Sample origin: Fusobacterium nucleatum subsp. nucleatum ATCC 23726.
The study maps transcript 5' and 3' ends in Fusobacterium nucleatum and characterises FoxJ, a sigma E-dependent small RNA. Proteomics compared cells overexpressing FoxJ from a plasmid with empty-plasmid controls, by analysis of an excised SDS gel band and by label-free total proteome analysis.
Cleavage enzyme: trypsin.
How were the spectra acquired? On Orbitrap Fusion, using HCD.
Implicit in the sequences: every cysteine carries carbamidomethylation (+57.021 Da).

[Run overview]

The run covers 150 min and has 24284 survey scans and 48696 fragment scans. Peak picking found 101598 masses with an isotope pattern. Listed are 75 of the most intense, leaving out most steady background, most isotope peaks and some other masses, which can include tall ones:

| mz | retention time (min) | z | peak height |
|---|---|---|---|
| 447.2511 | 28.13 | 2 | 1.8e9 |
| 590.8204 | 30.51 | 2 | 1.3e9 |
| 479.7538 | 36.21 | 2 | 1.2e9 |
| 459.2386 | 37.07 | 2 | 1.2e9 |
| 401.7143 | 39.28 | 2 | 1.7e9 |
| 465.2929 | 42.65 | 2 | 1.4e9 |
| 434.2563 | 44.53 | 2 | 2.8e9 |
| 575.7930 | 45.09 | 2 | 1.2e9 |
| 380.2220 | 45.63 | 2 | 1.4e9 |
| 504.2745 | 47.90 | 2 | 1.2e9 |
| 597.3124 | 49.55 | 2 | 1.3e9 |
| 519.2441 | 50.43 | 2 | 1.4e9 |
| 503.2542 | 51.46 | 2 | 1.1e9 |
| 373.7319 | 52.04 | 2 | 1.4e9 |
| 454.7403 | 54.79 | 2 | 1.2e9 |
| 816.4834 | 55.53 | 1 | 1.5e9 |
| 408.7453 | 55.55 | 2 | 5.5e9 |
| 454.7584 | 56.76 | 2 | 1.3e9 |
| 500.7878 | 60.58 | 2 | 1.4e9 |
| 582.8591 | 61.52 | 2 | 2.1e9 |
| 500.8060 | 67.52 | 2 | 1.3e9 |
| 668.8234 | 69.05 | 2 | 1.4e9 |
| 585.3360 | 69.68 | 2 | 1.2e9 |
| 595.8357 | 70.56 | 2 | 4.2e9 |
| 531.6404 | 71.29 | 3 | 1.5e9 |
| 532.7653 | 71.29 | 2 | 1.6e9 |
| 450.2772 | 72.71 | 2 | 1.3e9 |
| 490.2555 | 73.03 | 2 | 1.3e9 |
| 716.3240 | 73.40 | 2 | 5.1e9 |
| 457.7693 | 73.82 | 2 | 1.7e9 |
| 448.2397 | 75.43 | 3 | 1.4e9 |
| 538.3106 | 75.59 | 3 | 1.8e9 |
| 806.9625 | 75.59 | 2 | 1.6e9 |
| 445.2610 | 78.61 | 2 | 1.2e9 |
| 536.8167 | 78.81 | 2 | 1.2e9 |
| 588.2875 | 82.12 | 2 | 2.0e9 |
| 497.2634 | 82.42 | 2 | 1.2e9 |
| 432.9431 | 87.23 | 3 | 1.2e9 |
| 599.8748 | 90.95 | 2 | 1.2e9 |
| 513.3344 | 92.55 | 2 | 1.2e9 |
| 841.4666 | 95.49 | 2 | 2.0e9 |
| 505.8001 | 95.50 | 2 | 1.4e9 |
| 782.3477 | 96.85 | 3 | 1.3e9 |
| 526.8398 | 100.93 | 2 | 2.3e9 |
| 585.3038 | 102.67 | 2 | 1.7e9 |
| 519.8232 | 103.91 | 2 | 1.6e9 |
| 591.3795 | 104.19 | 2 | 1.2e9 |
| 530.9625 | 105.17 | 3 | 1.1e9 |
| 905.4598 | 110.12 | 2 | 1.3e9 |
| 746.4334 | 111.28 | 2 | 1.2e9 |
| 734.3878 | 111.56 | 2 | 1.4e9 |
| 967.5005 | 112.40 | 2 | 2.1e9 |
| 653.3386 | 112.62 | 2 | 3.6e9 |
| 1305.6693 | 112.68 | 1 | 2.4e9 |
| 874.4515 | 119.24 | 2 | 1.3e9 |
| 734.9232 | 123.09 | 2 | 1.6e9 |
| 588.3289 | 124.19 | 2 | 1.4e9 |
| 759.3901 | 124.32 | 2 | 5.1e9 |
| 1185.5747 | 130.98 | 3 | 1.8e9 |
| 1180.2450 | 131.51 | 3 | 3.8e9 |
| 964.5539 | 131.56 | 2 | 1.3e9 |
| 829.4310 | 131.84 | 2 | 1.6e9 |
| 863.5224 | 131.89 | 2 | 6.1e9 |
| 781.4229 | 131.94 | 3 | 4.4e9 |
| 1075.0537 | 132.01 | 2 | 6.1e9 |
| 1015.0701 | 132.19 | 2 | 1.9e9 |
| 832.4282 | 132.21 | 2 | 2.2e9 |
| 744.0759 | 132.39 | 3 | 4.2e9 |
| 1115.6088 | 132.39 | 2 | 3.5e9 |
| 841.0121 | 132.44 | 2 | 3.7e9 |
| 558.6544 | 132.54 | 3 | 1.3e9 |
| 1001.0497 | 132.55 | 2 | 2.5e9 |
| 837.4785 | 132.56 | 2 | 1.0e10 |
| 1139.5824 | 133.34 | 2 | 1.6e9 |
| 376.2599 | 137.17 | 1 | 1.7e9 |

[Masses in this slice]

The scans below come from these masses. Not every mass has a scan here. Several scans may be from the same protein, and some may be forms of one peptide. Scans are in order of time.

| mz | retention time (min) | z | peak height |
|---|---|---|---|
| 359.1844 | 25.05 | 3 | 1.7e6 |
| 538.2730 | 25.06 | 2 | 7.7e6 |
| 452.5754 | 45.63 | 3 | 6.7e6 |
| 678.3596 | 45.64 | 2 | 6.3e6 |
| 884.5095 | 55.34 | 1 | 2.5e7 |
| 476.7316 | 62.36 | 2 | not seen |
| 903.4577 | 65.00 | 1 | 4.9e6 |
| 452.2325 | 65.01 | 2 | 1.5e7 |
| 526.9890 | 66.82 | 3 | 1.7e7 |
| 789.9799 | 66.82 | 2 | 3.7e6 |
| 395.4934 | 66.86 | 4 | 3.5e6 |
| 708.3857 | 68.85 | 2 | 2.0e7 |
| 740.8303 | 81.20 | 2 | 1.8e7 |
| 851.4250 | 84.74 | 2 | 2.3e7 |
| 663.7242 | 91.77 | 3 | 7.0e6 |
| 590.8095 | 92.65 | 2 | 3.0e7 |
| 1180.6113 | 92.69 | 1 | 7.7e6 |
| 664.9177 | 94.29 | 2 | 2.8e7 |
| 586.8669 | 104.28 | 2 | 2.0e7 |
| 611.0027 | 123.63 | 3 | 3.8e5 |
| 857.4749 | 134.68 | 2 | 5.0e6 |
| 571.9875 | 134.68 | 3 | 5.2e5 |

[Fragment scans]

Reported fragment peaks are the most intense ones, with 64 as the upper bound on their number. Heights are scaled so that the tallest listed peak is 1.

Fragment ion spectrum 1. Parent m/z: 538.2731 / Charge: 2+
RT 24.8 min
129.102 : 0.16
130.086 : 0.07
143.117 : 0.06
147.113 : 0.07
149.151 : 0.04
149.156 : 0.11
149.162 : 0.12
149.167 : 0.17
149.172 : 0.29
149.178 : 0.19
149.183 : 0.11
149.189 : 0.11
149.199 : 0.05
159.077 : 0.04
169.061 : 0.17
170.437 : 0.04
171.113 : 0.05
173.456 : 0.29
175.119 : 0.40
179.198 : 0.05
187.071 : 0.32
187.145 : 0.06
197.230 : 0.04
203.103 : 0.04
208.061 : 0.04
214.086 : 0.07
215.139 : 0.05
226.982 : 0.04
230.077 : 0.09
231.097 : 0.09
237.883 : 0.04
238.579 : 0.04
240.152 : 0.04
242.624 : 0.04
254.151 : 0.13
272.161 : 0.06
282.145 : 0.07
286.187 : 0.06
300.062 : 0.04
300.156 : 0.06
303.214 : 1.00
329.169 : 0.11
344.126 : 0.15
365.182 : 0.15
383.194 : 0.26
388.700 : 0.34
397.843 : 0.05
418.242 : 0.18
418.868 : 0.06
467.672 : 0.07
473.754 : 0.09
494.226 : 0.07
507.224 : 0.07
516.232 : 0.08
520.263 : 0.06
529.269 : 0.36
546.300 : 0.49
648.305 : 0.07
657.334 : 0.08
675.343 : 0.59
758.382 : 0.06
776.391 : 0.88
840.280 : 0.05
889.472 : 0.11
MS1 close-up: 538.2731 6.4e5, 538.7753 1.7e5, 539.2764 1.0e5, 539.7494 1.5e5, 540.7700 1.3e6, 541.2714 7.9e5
Peak assignments: y1 +R 175.119 | y2 +K 303.214 | y3 +D 418.242 | y4 +Q 546.300 | y5 +E 675.343 | y6 +T 776.391 | y6++ 388.700 | y7 +L 889.472 | y8++ +G 473.754 | b2 +EG 187.071 | b3 +L 300.156 | y2-NH3 286.187 | y5-H2O 657.334 | y5-H2O++ 329.169 | y6-H2O 758.382 | b2-H2O 169.061 | b3-H2O 282.145 | b4-H2O 383.194 | a2 159.077 | a3 272.161 | parent-H2O++ 529.269 | GL-CO internal 143.117 | GL internal 171.113 | LT-CO internal 187.145 | TE-CO internal 203.103 | LT internal 215.139 | TE internal 231.097
Top hit: EGLTEQDKR - 99%
From: GTPase Der (der, Q8RGV7)

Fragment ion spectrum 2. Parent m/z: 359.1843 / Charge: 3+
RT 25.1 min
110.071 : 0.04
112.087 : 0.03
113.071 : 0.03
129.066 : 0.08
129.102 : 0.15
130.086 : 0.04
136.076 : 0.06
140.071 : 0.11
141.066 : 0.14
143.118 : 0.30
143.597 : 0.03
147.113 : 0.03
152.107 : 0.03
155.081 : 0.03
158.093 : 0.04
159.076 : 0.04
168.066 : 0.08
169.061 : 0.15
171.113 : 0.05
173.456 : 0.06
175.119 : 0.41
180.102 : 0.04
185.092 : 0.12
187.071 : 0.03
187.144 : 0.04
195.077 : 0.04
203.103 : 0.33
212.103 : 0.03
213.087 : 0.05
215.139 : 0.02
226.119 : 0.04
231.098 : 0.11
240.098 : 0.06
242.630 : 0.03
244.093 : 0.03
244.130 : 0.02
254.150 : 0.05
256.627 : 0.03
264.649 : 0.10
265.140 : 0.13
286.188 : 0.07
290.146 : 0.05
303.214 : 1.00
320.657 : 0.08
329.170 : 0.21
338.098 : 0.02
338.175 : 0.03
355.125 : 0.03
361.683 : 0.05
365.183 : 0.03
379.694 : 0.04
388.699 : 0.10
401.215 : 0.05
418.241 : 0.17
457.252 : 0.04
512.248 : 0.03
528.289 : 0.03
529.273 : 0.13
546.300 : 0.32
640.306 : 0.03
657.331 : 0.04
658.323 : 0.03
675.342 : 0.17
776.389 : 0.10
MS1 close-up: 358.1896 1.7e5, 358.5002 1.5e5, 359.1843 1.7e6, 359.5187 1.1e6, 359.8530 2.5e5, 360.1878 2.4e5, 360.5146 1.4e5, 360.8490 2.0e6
Same neutral mass as scan 1, at another charge and at about the same time. Recurring here: that scan's b2, y1, y2, y3, y4, y5, y6 and y6++.
Peak assignments: y1 +R 175.119 | y2 +K 303.214 | y3 +D 418.241 | y4 +Q 546.300 | y5 +E 675.342 | y5++ 338.175 | y6 +T 776.389 | y6++ 388.699 | b2 +EG 187.071 | y1-NH3 158.093 | y2-NH3 286.188 | y2-NH3++ 143.597 | y3-NH3 401.215 | y4-H2O 528.289 | y4-NH3 529.273 | y4-H2O++ 264.649 | y4-NH3++ 265.140 | y5-H2O 657.331 | y5-H2O++ 329.170 | y6-H2O++ 379.694 | b2-H2O 169.061 | a2 159.076 | GL-CO internal 143.118 | GL internal 171.113 | LT-CO internal 187.144 | TE-CO internal 203.103 | TE-H2O internal 213.087 | LT internal 215.139 | TE internal 231.098 | QD internal 244.093 | DK internal 244.130 | Imm-R-NH3 112.087
Top hit: EGLTEQDKR - 99%
From: GTPase Der (der, Q8RGV7)

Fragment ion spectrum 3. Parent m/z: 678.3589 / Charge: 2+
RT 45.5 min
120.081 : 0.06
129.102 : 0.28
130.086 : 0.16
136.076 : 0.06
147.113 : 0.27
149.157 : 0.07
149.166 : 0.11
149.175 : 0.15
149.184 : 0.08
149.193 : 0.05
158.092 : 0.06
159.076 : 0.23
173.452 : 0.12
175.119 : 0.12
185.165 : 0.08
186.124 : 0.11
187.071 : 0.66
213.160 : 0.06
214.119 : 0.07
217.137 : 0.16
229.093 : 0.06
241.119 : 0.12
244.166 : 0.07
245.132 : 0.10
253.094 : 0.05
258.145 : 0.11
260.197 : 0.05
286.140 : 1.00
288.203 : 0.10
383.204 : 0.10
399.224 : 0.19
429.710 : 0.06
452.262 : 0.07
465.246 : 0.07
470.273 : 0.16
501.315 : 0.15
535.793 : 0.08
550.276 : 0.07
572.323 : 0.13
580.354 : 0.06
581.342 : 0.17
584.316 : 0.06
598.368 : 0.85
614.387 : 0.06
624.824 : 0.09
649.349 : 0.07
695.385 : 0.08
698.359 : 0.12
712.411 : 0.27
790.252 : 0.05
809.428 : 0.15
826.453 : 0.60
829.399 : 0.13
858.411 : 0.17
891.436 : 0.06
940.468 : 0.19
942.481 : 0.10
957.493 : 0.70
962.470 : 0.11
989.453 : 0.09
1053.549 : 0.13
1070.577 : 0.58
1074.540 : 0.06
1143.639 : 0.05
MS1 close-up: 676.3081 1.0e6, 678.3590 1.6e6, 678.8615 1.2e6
Peak assignments: y1 +K 147.113 | y4 +PTR 501.315 | y5 +P 598.368 | y6 +N 712.411 | y7 +N 826.453 | y8 +M 957.493 | y9 +L 1070.577 | y9++ 535.793 | b2 +DA 187.071 | b3 +V 286.140 | b4 +L 399.224 | y1-H2O 129.102 | y1-NH3 130.086 | y5-H2O 580.354 | y5-NH3 581.342 | y6-NH3 695.385 | y7-NH3 809.428 | y8-NH3 940.468 | y9-NH3 1053.549 | a2 159.076 | a3 258.145 | VL-CO internal 185.165 | VL internal 213.160 | LM-CO internal 217.137 | NN internal 229.093 | LM internal 245.132 | PPTR internal 452.262
Top hit: DAVLMNNPPTRK - 99%
From: GTPase Der (der, Q8RGV7)

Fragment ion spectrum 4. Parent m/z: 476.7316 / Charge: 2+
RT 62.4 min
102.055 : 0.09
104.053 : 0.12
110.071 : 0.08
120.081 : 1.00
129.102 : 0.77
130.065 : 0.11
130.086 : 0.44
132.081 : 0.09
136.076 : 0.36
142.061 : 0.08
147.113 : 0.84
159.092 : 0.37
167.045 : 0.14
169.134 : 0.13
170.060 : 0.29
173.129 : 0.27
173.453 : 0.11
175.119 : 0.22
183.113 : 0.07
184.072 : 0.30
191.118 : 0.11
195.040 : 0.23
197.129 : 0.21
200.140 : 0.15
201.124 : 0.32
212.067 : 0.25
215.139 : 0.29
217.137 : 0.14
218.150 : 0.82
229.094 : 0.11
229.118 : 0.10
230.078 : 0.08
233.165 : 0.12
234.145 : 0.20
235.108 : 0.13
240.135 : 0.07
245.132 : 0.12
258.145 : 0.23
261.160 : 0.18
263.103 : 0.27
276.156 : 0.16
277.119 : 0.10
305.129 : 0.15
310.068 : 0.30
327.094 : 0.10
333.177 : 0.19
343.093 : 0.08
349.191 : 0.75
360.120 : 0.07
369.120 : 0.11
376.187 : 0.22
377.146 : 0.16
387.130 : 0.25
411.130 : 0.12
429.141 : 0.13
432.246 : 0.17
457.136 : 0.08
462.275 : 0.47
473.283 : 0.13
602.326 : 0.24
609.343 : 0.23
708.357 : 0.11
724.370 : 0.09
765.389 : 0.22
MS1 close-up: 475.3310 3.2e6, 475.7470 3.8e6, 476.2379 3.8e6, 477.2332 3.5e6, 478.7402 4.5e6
Peak assignments: y1 +K 147.113 | y2 +A 218.150 | y3 +M 349.191 | y4 +L 462.275 | y5 +F 609.343 | y6 +D 724.370 | b2 +NN 229.094 | y1-H2O 129.102 | y1-NH3 130.086 | y2-H2O 200.140 | y2-NH3 201.124 | b2-NH3 212.067 | b3-NH3 327.094 | DFL internal 376.187 | NDF internal 377.146 | Imm-M 104.053 | Imm-F 120.081
Top hit: NNDFLMAK - 99%
From: GTPase Der (der, Q8RGV7)

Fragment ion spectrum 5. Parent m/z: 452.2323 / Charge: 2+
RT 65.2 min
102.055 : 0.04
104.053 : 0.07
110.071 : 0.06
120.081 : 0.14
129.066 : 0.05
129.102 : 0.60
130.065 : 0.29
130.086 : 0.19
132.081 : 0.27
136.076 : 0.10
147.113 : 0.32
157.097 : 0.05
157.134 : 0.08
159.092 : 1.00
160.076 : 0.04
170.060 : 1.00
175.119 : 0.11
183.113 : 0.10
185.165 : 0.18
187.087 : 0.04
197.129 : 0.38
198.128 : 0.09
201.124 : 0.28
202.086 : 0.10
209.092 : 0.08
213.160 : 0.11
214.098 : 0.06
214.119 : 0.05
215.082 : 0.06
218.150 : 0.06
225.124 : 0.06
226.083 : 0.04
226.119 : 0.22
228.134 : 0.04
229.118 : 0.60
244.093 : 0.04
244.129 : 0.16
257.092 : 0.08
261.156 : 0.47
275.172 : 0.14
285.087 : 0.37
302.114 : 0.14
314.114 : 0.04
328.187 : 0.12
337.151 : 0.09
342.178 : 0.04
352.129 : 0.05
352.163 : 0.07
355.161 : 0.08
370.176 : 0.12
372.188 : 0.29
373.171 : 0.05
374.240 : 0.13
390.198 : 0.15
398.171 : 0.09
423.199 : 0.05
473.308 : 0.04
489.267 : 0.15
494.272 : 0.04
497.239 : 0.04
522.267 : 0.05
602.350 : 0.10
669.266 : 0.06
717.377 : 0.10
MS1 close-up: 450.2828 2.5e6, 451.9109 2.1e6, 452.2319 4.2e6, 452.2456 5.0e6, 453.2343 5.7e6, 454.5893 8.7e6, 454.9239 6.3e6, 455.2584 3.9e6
Peak assignments: y1 +K 147.113 | y2 +N 261.156 | y3 +E 390.198 | y4 +V 489.267 | y5 +L 602.350 | y6 +D 717.377 | b2 +WD 302.114 | y1-H2O 129.102 | y1-NH3 130.086 | y2-NH3 244.129 | y3-H2O 372.188 | y3-NH3 373.171 | DLV internal 328.187 | Imm-E 102.055 | Imm-W 159.092
Top hit: WDLVENK - 99%
From: GTPase Der (der, Q8RGV7)

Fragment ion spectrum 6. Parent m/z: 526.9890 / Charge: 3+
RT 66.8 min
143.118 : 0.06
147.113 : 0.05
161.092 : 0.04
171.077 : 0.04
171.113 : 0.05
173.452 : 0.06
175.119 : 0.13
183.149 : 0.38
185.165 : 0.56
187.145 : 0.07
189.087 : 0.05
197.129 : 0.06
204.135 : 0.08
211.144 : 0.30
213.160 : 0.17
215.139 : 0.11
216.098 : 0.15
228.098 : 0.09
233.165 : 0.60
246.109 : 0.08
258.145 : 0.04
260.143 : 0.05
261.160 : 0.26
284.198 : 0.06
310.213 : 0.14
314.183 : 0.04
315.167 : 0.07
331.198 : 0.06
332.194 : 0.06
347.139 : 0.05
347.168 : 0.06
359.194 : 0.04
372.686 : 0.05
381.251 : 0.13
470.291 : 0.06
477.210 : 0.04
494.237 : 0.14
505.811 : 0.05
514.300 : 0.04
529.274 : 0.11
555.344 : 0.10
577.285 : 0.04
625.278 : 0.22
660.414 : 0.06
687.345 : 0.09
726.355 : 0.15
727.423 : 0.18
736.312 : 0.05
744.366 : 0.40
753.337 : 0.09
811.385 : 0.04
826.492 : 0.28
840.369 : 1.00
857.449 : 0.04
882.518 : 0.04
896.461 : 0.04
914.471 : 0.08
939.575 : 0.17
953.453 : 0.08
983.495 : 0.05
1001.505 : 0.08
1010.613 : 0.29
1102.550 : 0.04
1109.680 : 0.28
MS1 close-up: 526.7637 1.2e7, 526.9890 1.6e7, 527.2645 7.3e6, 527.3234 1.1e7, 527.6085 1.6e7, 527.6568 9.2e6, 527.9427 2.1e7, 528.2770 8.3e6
Peak assignments: y1 +K 147.113 | y2 +G 204.135 | y5 +PNV 514.300 | y7 +GR 727.423 | y8 +V 826.492 | y9 +I 939.575 | y9++ 470.291 | y10 +A 1010.613 | y10++ 505.811 | y11 +V 1109.680 | y11++ 555.344 | y13++ +PI 660.414 | b2 +MK 260.143
Top hit: MKPIVAIVGRPNVGK - 99%
From: a variant or close relative of GTPase Der (der, Q8RGV7)

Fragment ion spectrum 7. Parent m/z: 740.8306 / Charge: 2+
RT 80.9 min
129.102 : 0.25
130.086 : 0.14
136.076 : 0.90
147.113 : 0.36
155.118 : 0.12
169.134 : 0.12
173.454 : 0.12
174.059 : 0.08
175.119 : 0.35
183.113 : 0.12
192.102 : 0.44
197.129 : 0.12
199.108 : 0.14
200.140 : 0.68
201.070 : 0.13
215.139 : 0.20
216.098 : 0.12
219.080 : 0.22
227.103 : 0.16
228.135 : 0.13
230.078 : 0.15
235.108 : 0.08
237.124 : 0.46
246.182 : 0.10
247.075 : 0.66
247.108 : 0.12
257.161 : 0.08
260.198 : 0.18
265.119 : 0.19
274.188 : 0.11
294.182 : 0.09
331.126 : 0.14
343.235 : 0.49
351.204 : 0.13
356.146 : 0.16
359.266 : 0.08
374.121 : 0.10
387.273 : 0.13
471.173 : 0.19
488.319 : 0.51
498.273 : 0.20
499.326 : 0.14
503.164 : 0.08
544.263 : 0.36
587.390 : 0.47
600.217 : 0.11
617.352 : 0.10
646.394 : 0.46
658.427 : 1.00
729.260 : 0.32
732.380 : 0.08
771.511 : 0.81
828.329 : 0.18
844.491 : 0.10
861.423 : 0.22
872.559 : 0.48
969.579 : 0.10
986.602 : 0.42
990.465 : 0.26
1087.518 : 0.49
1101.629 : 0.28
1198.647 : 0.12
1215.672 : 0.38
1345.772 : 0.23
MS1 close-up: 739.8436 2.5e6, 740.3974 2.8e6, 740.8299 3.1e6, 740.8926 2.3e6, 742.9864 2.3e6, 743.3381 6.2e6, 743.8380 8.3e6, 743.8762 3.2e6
Peak assignments: y1 +K 147.113 | y2 +L 260.198 | y3 +V 359.266 | y5 +EE 617.352 | y6 +D 732.380 | y7 +E 861.423 | y8 +E 990.465 | y9 +P 1087.518 | y9++ 544.263 | b2 +MD 247.075 | y1-H2O 129.102 | y1-NH3 130.086 | a2 219.080
Top hit: MDFPEEDEEVLK - 99%
From: GTPase Der (der, Q8RGV7)

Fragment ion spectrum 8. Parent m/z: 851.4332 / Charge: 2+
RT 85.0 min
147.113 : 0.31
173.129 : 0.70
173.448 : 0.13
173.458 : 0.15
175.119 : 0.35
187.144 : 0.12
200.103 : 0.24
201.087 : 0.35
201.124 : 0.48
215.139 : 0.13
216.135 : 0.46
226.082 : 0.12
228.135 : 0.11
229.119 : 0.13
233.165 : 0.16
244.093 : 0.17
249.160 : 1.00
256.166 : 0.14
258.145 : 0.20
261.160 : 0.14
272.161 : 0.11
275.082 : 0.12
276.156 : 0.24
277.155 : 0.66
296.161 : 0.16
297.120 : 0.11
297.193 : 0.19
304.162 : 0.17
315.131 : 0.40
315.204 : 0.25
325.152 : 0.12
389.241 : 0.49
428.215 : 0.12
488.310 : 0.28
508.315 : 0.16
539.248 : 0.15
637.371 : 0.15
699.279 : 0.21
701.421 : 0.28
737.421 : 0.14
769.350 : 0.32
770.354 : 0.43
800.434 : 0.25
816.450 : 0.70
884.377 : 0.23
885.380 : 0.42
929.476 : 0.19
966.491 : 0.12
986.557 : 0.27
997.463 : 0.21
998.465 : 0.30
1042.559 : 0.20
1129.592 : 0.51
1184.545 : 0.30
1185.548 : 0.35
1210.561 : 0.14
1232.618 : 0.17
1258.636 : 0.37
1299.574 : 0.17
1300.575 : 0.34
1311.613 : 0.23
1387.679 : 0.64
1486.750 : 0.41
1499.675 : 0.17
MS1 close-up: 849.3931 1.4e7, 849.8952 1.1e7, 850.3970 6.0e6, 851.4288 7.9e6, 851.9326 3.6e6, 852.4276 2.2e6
Peak assignments: y1 +R 175.119 | y5 637.371 | y6 +Y 800.434 | y7 +E 929.476 | y8 +L 1042.559 | y9 +S 1129.592 | y10 +E 1258.636 | y11 +E 1387.679 | y12 +V 1486.750 | b2 +SK 216.135 | b3 +V 315.204 | b3-H2O 297.193 | b10-H2O 1210.561
Top hit: SKVEESLEYYSVLR - 90%
From: GTPase Der (der, Q8RGV7)

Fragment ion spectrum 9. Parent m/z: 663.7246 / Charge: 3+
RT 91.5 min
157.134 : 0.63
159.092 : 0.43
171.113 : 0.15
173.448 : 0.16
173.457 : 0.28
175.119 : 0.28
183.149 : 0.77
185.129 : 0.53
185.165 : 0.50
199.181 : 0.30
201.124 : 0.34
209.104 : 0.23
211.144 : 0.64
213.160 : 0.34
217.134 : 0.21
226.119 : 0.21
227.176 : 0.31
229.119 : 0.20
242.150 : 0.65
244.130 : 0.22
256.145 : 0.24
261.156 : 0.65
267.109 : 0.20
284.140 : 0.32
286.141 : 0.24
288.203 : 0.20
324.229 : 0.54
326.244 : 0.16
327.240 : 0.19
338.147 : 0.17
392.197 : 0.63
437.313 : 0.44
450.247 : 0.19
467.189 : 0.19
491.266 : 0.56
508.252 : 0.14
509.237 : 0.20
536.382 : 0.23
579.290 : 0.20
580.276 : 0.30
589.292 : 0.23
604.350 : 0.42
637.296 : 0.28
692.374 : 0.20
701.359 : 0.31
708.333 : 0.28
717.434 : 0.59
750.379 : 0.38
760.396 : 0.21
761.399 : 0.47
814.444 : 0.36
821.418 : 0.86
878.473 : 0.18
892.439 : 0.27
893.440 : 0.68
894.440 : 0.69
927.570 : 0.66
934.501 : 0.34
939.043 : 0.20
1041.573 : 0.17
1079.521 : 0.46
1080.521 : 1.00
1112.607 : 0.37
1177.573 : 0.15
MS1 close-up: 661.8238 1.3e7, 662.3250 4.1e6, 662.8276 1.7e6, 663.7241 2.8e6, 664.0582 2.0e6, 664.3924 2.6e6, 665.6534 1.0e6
Peak assignments: y2 +NK 261.156 | y3 +M 392.197 | y4 +V 491.266 | y5 +I 604.350 | y6 +I 717.434 | y8 +PI 927.570 | b2 +IA 185.129 | b3 +G 242.150 | b7 692.374 | b8 +E 821.418 | b9 +L 934.501 | y2-NH3 244.130 | a2 157.134 | PII internal 324.229 | IIV internal 326.244 | AHE internal 338.147 | PIII internal 437.313 | AHEE internal 467.189 | HEEL internal 509.237 | PIIIV internal 536.382
Top hit: IAGIAHEELKPIIIVMNK - 99%
From: a variant or close relative of GTPase Der (der, Q8RGV7)

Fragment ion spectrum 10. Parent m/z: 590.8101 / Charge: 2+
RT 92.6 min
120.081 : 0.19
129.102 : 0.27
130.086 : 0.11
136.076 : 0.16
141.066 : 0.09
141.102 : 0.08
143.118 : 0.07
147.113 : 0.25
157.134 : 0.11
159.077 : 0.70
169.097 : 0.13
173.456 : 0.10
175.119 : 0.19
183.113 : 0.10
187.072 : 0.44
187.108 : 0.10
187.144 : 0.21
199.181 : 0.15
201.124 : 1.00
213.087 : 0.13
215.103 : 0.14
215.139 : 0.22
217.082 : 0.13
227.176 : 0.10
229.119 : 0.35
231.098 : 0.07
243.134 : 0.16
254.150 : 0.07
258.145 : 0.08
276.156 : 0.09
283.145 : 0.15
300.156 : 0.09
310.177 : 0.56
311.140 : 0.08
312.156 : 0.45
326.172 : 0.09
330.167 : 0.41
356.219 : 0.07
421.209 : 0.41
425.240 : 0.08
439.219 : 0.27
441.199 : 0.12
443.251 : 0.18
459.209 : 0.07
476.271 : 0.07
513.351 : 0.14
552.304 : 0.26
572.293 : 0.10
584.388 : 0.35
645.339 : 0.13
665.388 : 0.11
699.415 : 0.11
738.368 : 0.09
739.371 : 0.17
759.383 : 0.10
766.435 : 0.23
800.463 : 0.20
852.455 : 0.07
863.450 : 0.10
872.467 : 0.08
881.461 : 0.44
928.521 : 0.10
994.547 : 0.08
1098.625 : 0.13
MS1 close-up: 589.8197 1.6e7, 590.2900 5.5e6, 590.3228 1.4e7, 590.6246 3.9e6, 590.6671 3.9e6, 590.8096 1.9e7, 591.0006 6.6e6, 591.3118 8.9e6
Peak assignments: y1 +K 147.113 | y2 +Y 310.177 | y3 +E 439.219 | y4 +I 552.304 | y5 +L 665.388 | y6 +T 766.435 | y7 +D 881.461 | y8 +I 994.547 | b2 +DA 187.072 | b3 +I 300.156 | y1-H2O 129.102 | y1-NH3 130.086 | y3-H2O 421.209 | y7-H2O 863.450 | a2 159.077 | IDT-H2O internal 312.156 | IDT internal 330.167 | LIE internal 356.219 | IDTL internal 443.251 | Imm-Y 136.076
Top hit: DAIDTLIEYK - 99%
From: GTPase Der (der, Q8RGV7)

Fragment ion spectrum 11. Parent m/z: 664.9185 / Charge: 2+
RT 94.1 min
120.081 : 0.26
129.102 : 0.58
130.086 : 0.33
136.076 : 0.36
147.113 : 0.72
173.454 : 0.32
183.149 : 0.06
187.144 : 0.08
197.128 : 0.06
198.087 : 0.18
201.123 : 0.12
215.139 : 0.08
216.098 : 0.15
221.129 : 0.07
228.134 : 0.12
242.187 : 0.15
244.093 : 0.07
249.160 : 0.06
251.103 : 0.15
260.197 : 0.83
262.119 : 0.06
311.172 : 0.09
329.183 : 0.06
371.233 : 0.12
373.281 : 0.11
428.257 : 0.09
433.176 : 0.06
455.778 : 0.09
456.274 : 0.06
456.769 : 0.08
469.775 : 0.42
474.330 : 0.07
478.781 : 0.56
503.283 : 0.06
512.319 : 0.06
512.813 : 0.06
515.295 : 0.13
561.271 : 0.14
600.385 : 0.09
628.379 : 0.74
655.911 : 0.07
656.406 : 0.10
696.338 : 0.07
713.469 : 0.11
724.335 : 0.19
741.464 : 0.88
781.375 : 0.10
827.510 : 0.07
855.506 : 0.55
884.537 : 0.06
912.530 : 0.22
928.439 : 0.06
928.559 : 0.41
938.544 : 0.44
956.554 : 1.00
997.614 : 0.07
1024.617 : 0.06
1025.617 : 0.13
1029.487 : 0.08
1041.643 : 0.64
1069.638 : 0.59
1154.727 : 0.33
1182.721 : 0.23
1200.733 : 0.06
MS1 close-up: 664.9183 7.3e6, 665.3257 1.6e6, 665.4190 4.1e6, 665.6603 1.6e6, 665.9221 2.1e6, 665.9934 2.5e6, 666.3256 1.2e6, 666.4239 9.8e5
Peak assignments: y1 +K 147.113 | y2 +L 260.197 | y3 +I 373.281 | y4 +T 474.330 | b5 515.295 | b6 +L 628.379 | b7 +L 741.464 | b7++ 371.233 | b8 +N 855.506 | b8++ 428.257 | b9 +T 956.554 | b9++ 478.781 | b10 +I 1069.638 | b11 +L 1182.721 | y1-H2O 129.102 | y1-NH3 130.086 | y2-H2O 242.187 | b9-H2O 938.544 | b9-H2O++ 469.775 | a6 600.385 | a7 713.469 | a8 827.510 | a9 928.559 | a10 1041.643 | a11 1154.727 | parent-H2O++ 655.911 | parent-NH3++ 656.406 | TI-CO internal 187.144 | TI-H2O internal 197.128 | NT-H2O internal 198.087 | IS internal 201.123 | TI internal 215.139 | NT internal 216.098 | LN internal 228.134 | LNT-H2O internal 311.172 | LNT internal 329.183
Top hit: RISTGLLNTILK - 99%
From: GTPase Der (der, Q8RGV7)
Further peaks fit a co-eluting peptide: KSDMVYLQTFDYNELK (3+, m/z 665.32): y4 503.283 | b5 561.271 | b6 724.335 | y6 781.375 | y7 928.439 | y8 1029.487

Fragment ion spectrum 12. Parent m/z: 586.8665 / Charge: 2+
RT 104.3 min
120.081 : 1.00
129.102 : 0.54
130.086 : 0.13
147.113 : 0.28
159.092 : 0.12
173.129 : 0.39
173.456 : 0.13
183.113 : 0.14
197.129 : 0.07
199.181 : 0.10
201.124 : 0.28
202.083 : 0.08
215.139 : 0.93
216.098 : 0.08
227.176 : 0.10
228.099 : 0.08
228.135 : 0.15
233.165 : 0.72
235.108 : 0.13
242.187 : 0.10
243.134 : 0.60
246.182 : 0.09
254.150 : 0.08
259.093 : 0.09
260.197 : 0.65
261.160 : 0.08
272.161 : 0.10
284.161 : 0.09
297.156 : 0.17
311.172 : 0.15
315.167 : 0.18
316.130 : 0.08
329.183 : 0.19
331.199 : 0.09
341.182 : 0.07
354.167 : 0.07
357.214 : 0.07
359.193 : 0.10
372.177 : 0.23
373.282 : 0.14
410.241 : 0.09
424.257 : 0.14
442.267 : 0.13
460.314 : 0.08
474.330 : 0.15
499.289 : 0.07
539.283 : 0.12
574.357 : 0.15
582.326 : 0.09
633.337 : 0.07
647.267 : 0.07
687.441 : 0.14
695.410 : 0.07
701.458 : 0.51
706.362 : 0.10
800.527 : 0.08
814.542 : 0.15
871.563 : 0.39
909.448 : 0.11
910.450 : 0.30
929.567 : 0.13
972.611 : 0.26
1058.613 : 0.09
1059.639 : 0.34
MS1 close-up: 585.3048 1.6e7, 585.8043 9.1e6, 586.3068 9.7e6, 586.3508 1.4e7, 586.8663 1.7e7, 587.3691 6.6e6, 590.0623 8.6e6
Compared with scan 11, this peptide measures about 156.10 Da lighter. Shared peaks include that scan's y1, y2, y3 and y4. Moved by the same mass: scan 11's b5 to 359.193 (b4 here).
Peak assignments: y1 +K 147.113 | y2 +L 260.197 | y3 +I 373.282 | y4 +T 474.330 | y6 +LN 701.458 | y7 +L 814.542 | y8 +G 871.563 | y9 +T 972.611 | y10 +S 1059.639 | b2 +IS 201.124 | b4 +TG 359.193 | y1-H2O 129.102 | y1-NH3 130.086 | y2-H2O 242.187 | b2-H2O 183.113 | b3-H2O 284.161 | b4-H2O 341.182 | a2 173.129 | a4 331.199 | TGL-H2O internal 254.150 | TGL internal 272.161 | LNT-H2O internal 311.172 | LNT internal 329.183 | LLNT internal 442.267
Top hit: ISTGLLNTILK - 99%
From: GTPase Der (der, Q8RGV7)
Further peaks fit a co-eluting peptide: LEELLNSIKI (2+, m/z 586.35): b2 243.134 | b3 372.177 | y4 460.314 | y5 574.357 | y6 687.441 | y7 800.527 | y8 929.567 | y9 1058.613

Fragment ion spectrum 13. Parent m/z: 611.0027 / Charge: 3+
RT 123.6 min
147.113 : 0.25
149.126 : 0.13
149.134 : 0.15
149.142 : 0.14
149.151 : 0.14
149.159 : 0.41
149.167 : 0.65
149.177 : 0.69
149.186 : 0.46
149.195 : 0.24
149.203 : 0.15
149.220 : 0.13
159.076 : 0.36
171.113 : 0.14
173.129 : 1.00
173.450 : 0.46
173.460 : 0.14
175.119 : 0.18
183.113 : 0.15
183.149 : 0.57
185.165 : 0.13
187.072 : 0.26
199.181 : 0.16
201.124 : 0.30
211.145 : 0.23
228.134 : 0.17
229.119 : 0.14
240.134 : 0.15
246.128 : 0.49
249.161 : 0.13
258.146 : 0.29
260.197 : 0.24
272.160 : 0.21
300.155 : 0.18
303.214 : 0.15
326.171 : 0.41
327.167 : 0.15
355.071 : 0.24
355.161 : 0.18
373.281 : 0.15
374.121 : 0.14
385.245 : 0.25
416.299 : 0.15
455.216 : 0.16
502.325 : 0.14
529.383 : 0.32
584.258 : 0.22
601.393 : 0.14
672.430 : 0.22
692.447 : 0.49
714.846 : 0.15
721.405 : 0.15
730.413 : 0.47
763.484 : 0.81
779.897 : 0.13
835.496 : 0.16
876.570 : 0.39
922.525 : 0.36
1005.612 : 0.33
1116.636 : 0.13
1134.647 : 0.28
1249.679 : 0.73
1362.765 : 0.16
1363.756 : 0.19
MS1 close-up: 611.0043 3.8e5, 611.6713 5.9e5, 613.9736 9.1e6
Peak assignments: y1 +K 147.113 | y2 +R 303.214 | y3 +L 416.299 | y4 +I 529.383 | y5 +Y 692.447 | y6 +A 763.484 | y7 +I 876.570 | y8 +E 1005.612 | y9 +E 1134.647 | y10 +D 1249.679 | y11 +L 1362.765 | y12++ +P 730.413 | b3 +SGL 258.146 | y9-H2O 1116.636 | y12-H2O++ 721.405 | b3-H2O 240.134 | b4-NH3 355.161 | PLD internal 326.171 | DEE internal 374.121 | PLDE internal 455.216 | PLDEE internal 584.258
Top hit: SGLNPLDEEIAYILRK - 99%
From: GTPase Der (der, Q8RGV7)

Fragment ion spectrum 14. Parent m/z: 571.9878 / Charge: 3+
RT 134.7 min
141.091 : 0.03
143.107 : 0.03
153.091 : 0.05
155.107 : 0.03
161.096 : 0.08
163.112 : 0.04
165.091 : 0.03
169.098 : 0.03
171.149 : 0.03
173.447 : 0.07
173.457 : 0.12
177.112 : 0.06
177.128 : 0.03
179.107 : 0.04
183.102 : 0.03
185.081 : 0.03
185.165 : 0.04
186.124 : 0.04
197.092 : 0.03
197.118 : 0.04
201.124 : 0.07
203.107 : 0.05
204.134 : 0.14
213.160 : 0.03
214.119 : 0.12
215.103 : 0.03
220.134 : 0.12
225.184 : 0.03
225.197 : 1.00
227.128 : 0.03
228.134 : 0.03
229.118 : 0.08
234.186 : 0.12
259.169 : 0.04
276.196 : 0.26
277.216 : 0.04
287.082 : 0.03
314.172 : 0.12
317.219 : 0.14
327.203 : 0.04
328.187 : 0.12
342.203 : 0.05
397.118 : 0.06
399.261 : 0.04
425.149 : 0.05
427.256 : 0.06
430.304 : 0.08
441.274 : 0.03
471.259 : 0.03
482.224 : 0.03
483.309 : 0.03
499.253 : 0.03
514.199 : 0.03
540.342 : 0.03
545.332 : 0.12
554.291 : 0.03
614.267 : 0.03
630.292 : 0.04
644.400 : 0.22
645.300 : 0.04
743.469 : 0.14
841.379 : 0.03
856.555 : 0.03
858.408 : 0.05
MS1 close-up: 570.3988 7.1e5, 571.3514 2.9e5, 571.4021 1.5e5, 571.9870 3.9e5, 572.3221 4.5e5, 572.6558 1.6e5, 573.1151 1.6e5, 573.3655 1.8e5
Peak assignments: y2 +GK 204.134 | y3 +I 317.219 | y4 +I 430.304 | y5 +D 545.332 | y6 +V 644.400 | y7 +V 743.469 | y8 +I 856.555 | b2 +VN 214.119 | b3 +L 327.203 | b5 +GD 499.253 | b6 +M 630.292 | b8 +LD 858.408 | b2-NH3 197.092 | b5-NH3 482.224 | b8-NH3 841.379 | a2 186.124 | a5 471.259 | VVD internal 314.172 | DIV internal 328.187 | LDI internal 342.203 | DIVV internal 427.256 | LDIV internal 441.274
Top hit: VNLGDMLDIVVDIIGK - 99%
From: GTPase Der (der, Q8RGV7)

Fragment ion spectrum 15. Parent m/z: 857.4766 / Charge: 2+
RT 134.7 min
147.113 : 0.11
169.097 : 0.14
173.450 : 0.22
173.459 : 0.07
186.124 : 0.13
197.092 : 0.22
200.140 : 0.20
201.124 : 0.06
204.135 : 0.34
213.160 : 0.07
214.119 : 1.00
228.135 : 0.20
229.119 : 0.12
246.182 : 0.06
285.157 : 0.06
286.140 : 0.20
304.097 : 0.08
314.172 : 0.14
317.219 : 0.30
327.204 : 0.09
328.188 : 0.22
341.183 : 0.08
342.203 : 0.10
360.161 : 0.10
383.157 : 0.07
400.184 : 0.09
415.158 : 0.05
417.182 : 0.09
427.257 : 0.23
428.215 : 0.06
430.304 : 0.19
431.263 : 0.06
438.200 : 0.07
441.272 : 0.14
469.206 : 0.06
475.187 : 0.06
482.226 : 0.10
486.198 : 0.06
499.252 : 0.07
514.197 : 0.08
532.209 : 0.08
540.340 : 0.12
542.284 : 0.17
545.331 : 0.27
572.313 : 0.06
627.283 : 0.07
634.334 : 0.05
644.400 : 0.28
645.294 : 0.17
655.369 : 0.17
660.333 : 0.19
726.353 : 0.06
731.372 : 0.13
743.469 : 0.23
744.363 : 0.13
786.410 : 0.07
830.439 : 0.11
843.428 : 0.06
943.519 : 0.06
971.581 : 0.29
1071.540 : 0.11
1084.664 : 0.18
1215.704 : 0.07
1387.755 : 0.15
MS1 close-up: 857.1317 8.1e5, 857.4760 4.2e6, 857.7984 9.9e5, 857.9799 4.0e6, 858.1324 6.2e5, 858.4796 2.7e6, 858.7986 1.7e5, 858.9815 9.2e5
Same neutral mass as scan 14, at another charge and at about the same time. The peaks in common include scan 14's b3, b5, y2, y3, y4, y5, y6 and y7.
Peak assignments: y1 +K 147.113 | y2 +G 204.135 | y3 +I 317.219 | y4 +I 430.304 | y5 +D 545.331 | y6 +V 644.400 | y7 +V 743.469 | y9 +DI 971.581 | y10 +L 1084.664 | y11 +M 1215.704 | y13 +GD 1387.755 | b2 +VN 214.119 | b3 +L 327.204 | b5 +GD 499.252 | b2-NH3 197.092 | b5-NH3 482.226 | b7-NH3 726.353 | a2 186.124 | LD-CO internal 201.124 | IV internal 213.160 | LD internal 229.119 | NLG internal 285.157 | LGD internal 286.140 | GDM internal 304.097 | VVD internal 314.172 | DIV internal 328.188 | LDI internal 342.203 | DML internal 360.161 | NLGD internal 400.184 | LGDM internal 417.182 | DIVV internal 427.257 | LDIV internal 441.272 | DMLD internal 475.187
Top hit: VNLGDMLDIVVDIIGK - 99%
From: GTPase Der (der, Q8RGV7)
Further peaks fit a co-eluting peptide: LNAEVNTTVELTEVLLVAGGDNAVK (3+, m/z 857.13): b2 228.135 | y2 246.182 | b4 428.215 | y4 431.263 | y7 660.333 | y8 731.372 | y9 830.439 | b8 843.428 | y10 943.519 | b10 1071.540

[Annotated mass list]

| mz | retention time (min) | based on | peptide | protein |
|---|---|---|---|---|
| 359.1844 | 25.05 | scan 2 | EGLTEQDKR | der |
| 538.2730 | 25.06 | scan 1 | EGLTEQDKR | der |
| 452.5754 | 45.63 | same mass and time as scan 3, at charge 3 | DAVLMNNPPTRK | der |
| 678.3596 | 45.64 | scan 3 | DAVLMNNPPTRK | der |
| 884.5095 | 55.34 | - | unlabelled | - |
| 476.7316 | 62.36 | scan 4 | NNDFLMAK | der |
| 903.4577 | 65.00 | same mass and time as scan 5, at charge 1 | WDLVENK | der |
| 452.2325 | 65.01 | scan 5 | WDLVENK | der |
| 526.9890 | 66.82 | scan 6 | MKPIVAIVGRPNVGK | a variant or close relative of der |
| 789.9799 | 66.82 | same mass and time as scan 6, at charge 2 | MKPIVAIVGRPNVGK | a variant or close relative of der |
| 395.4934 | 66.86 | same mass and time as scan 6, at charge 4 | MKPIVAIVGRPNVGK | a variant or close relative of der |
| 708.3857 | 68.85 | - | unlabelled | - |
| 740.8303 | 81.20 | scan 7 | MDFPEEDEEVLK | der |
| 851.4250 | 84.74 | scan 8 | SKVEESLEYYSVLR | der |
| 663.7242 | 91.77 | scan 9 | IAGIAHEELKPIIIVMNK | a variant or close relative of der |
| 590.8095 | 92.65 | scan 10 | DAIDTLIEYK | der |
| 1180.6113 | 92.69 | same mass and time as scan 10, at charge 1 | DAIDTLIEYK | der |
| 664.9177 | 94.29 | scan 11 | RISTGLLNTILK | der |
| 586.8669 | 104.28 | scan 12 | ISTGLLNTILK | der |
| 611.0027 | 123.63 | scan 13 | SGLNPLDEEIAYILRK | der |
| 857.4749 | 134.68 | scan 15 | VNLGDMLDIVVDIIGK | der |
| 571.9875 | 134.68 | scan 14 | VNLGDMLDIVVDIIGK | der |

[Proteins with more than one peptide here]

- Scans 1, 2, 3, 4, 5, 6, 7, 8, 9, 10, 11, 12, 13, 14 and 15: 13 peptides of GTPase Der (der, Q8RGV7) or of its close relatives.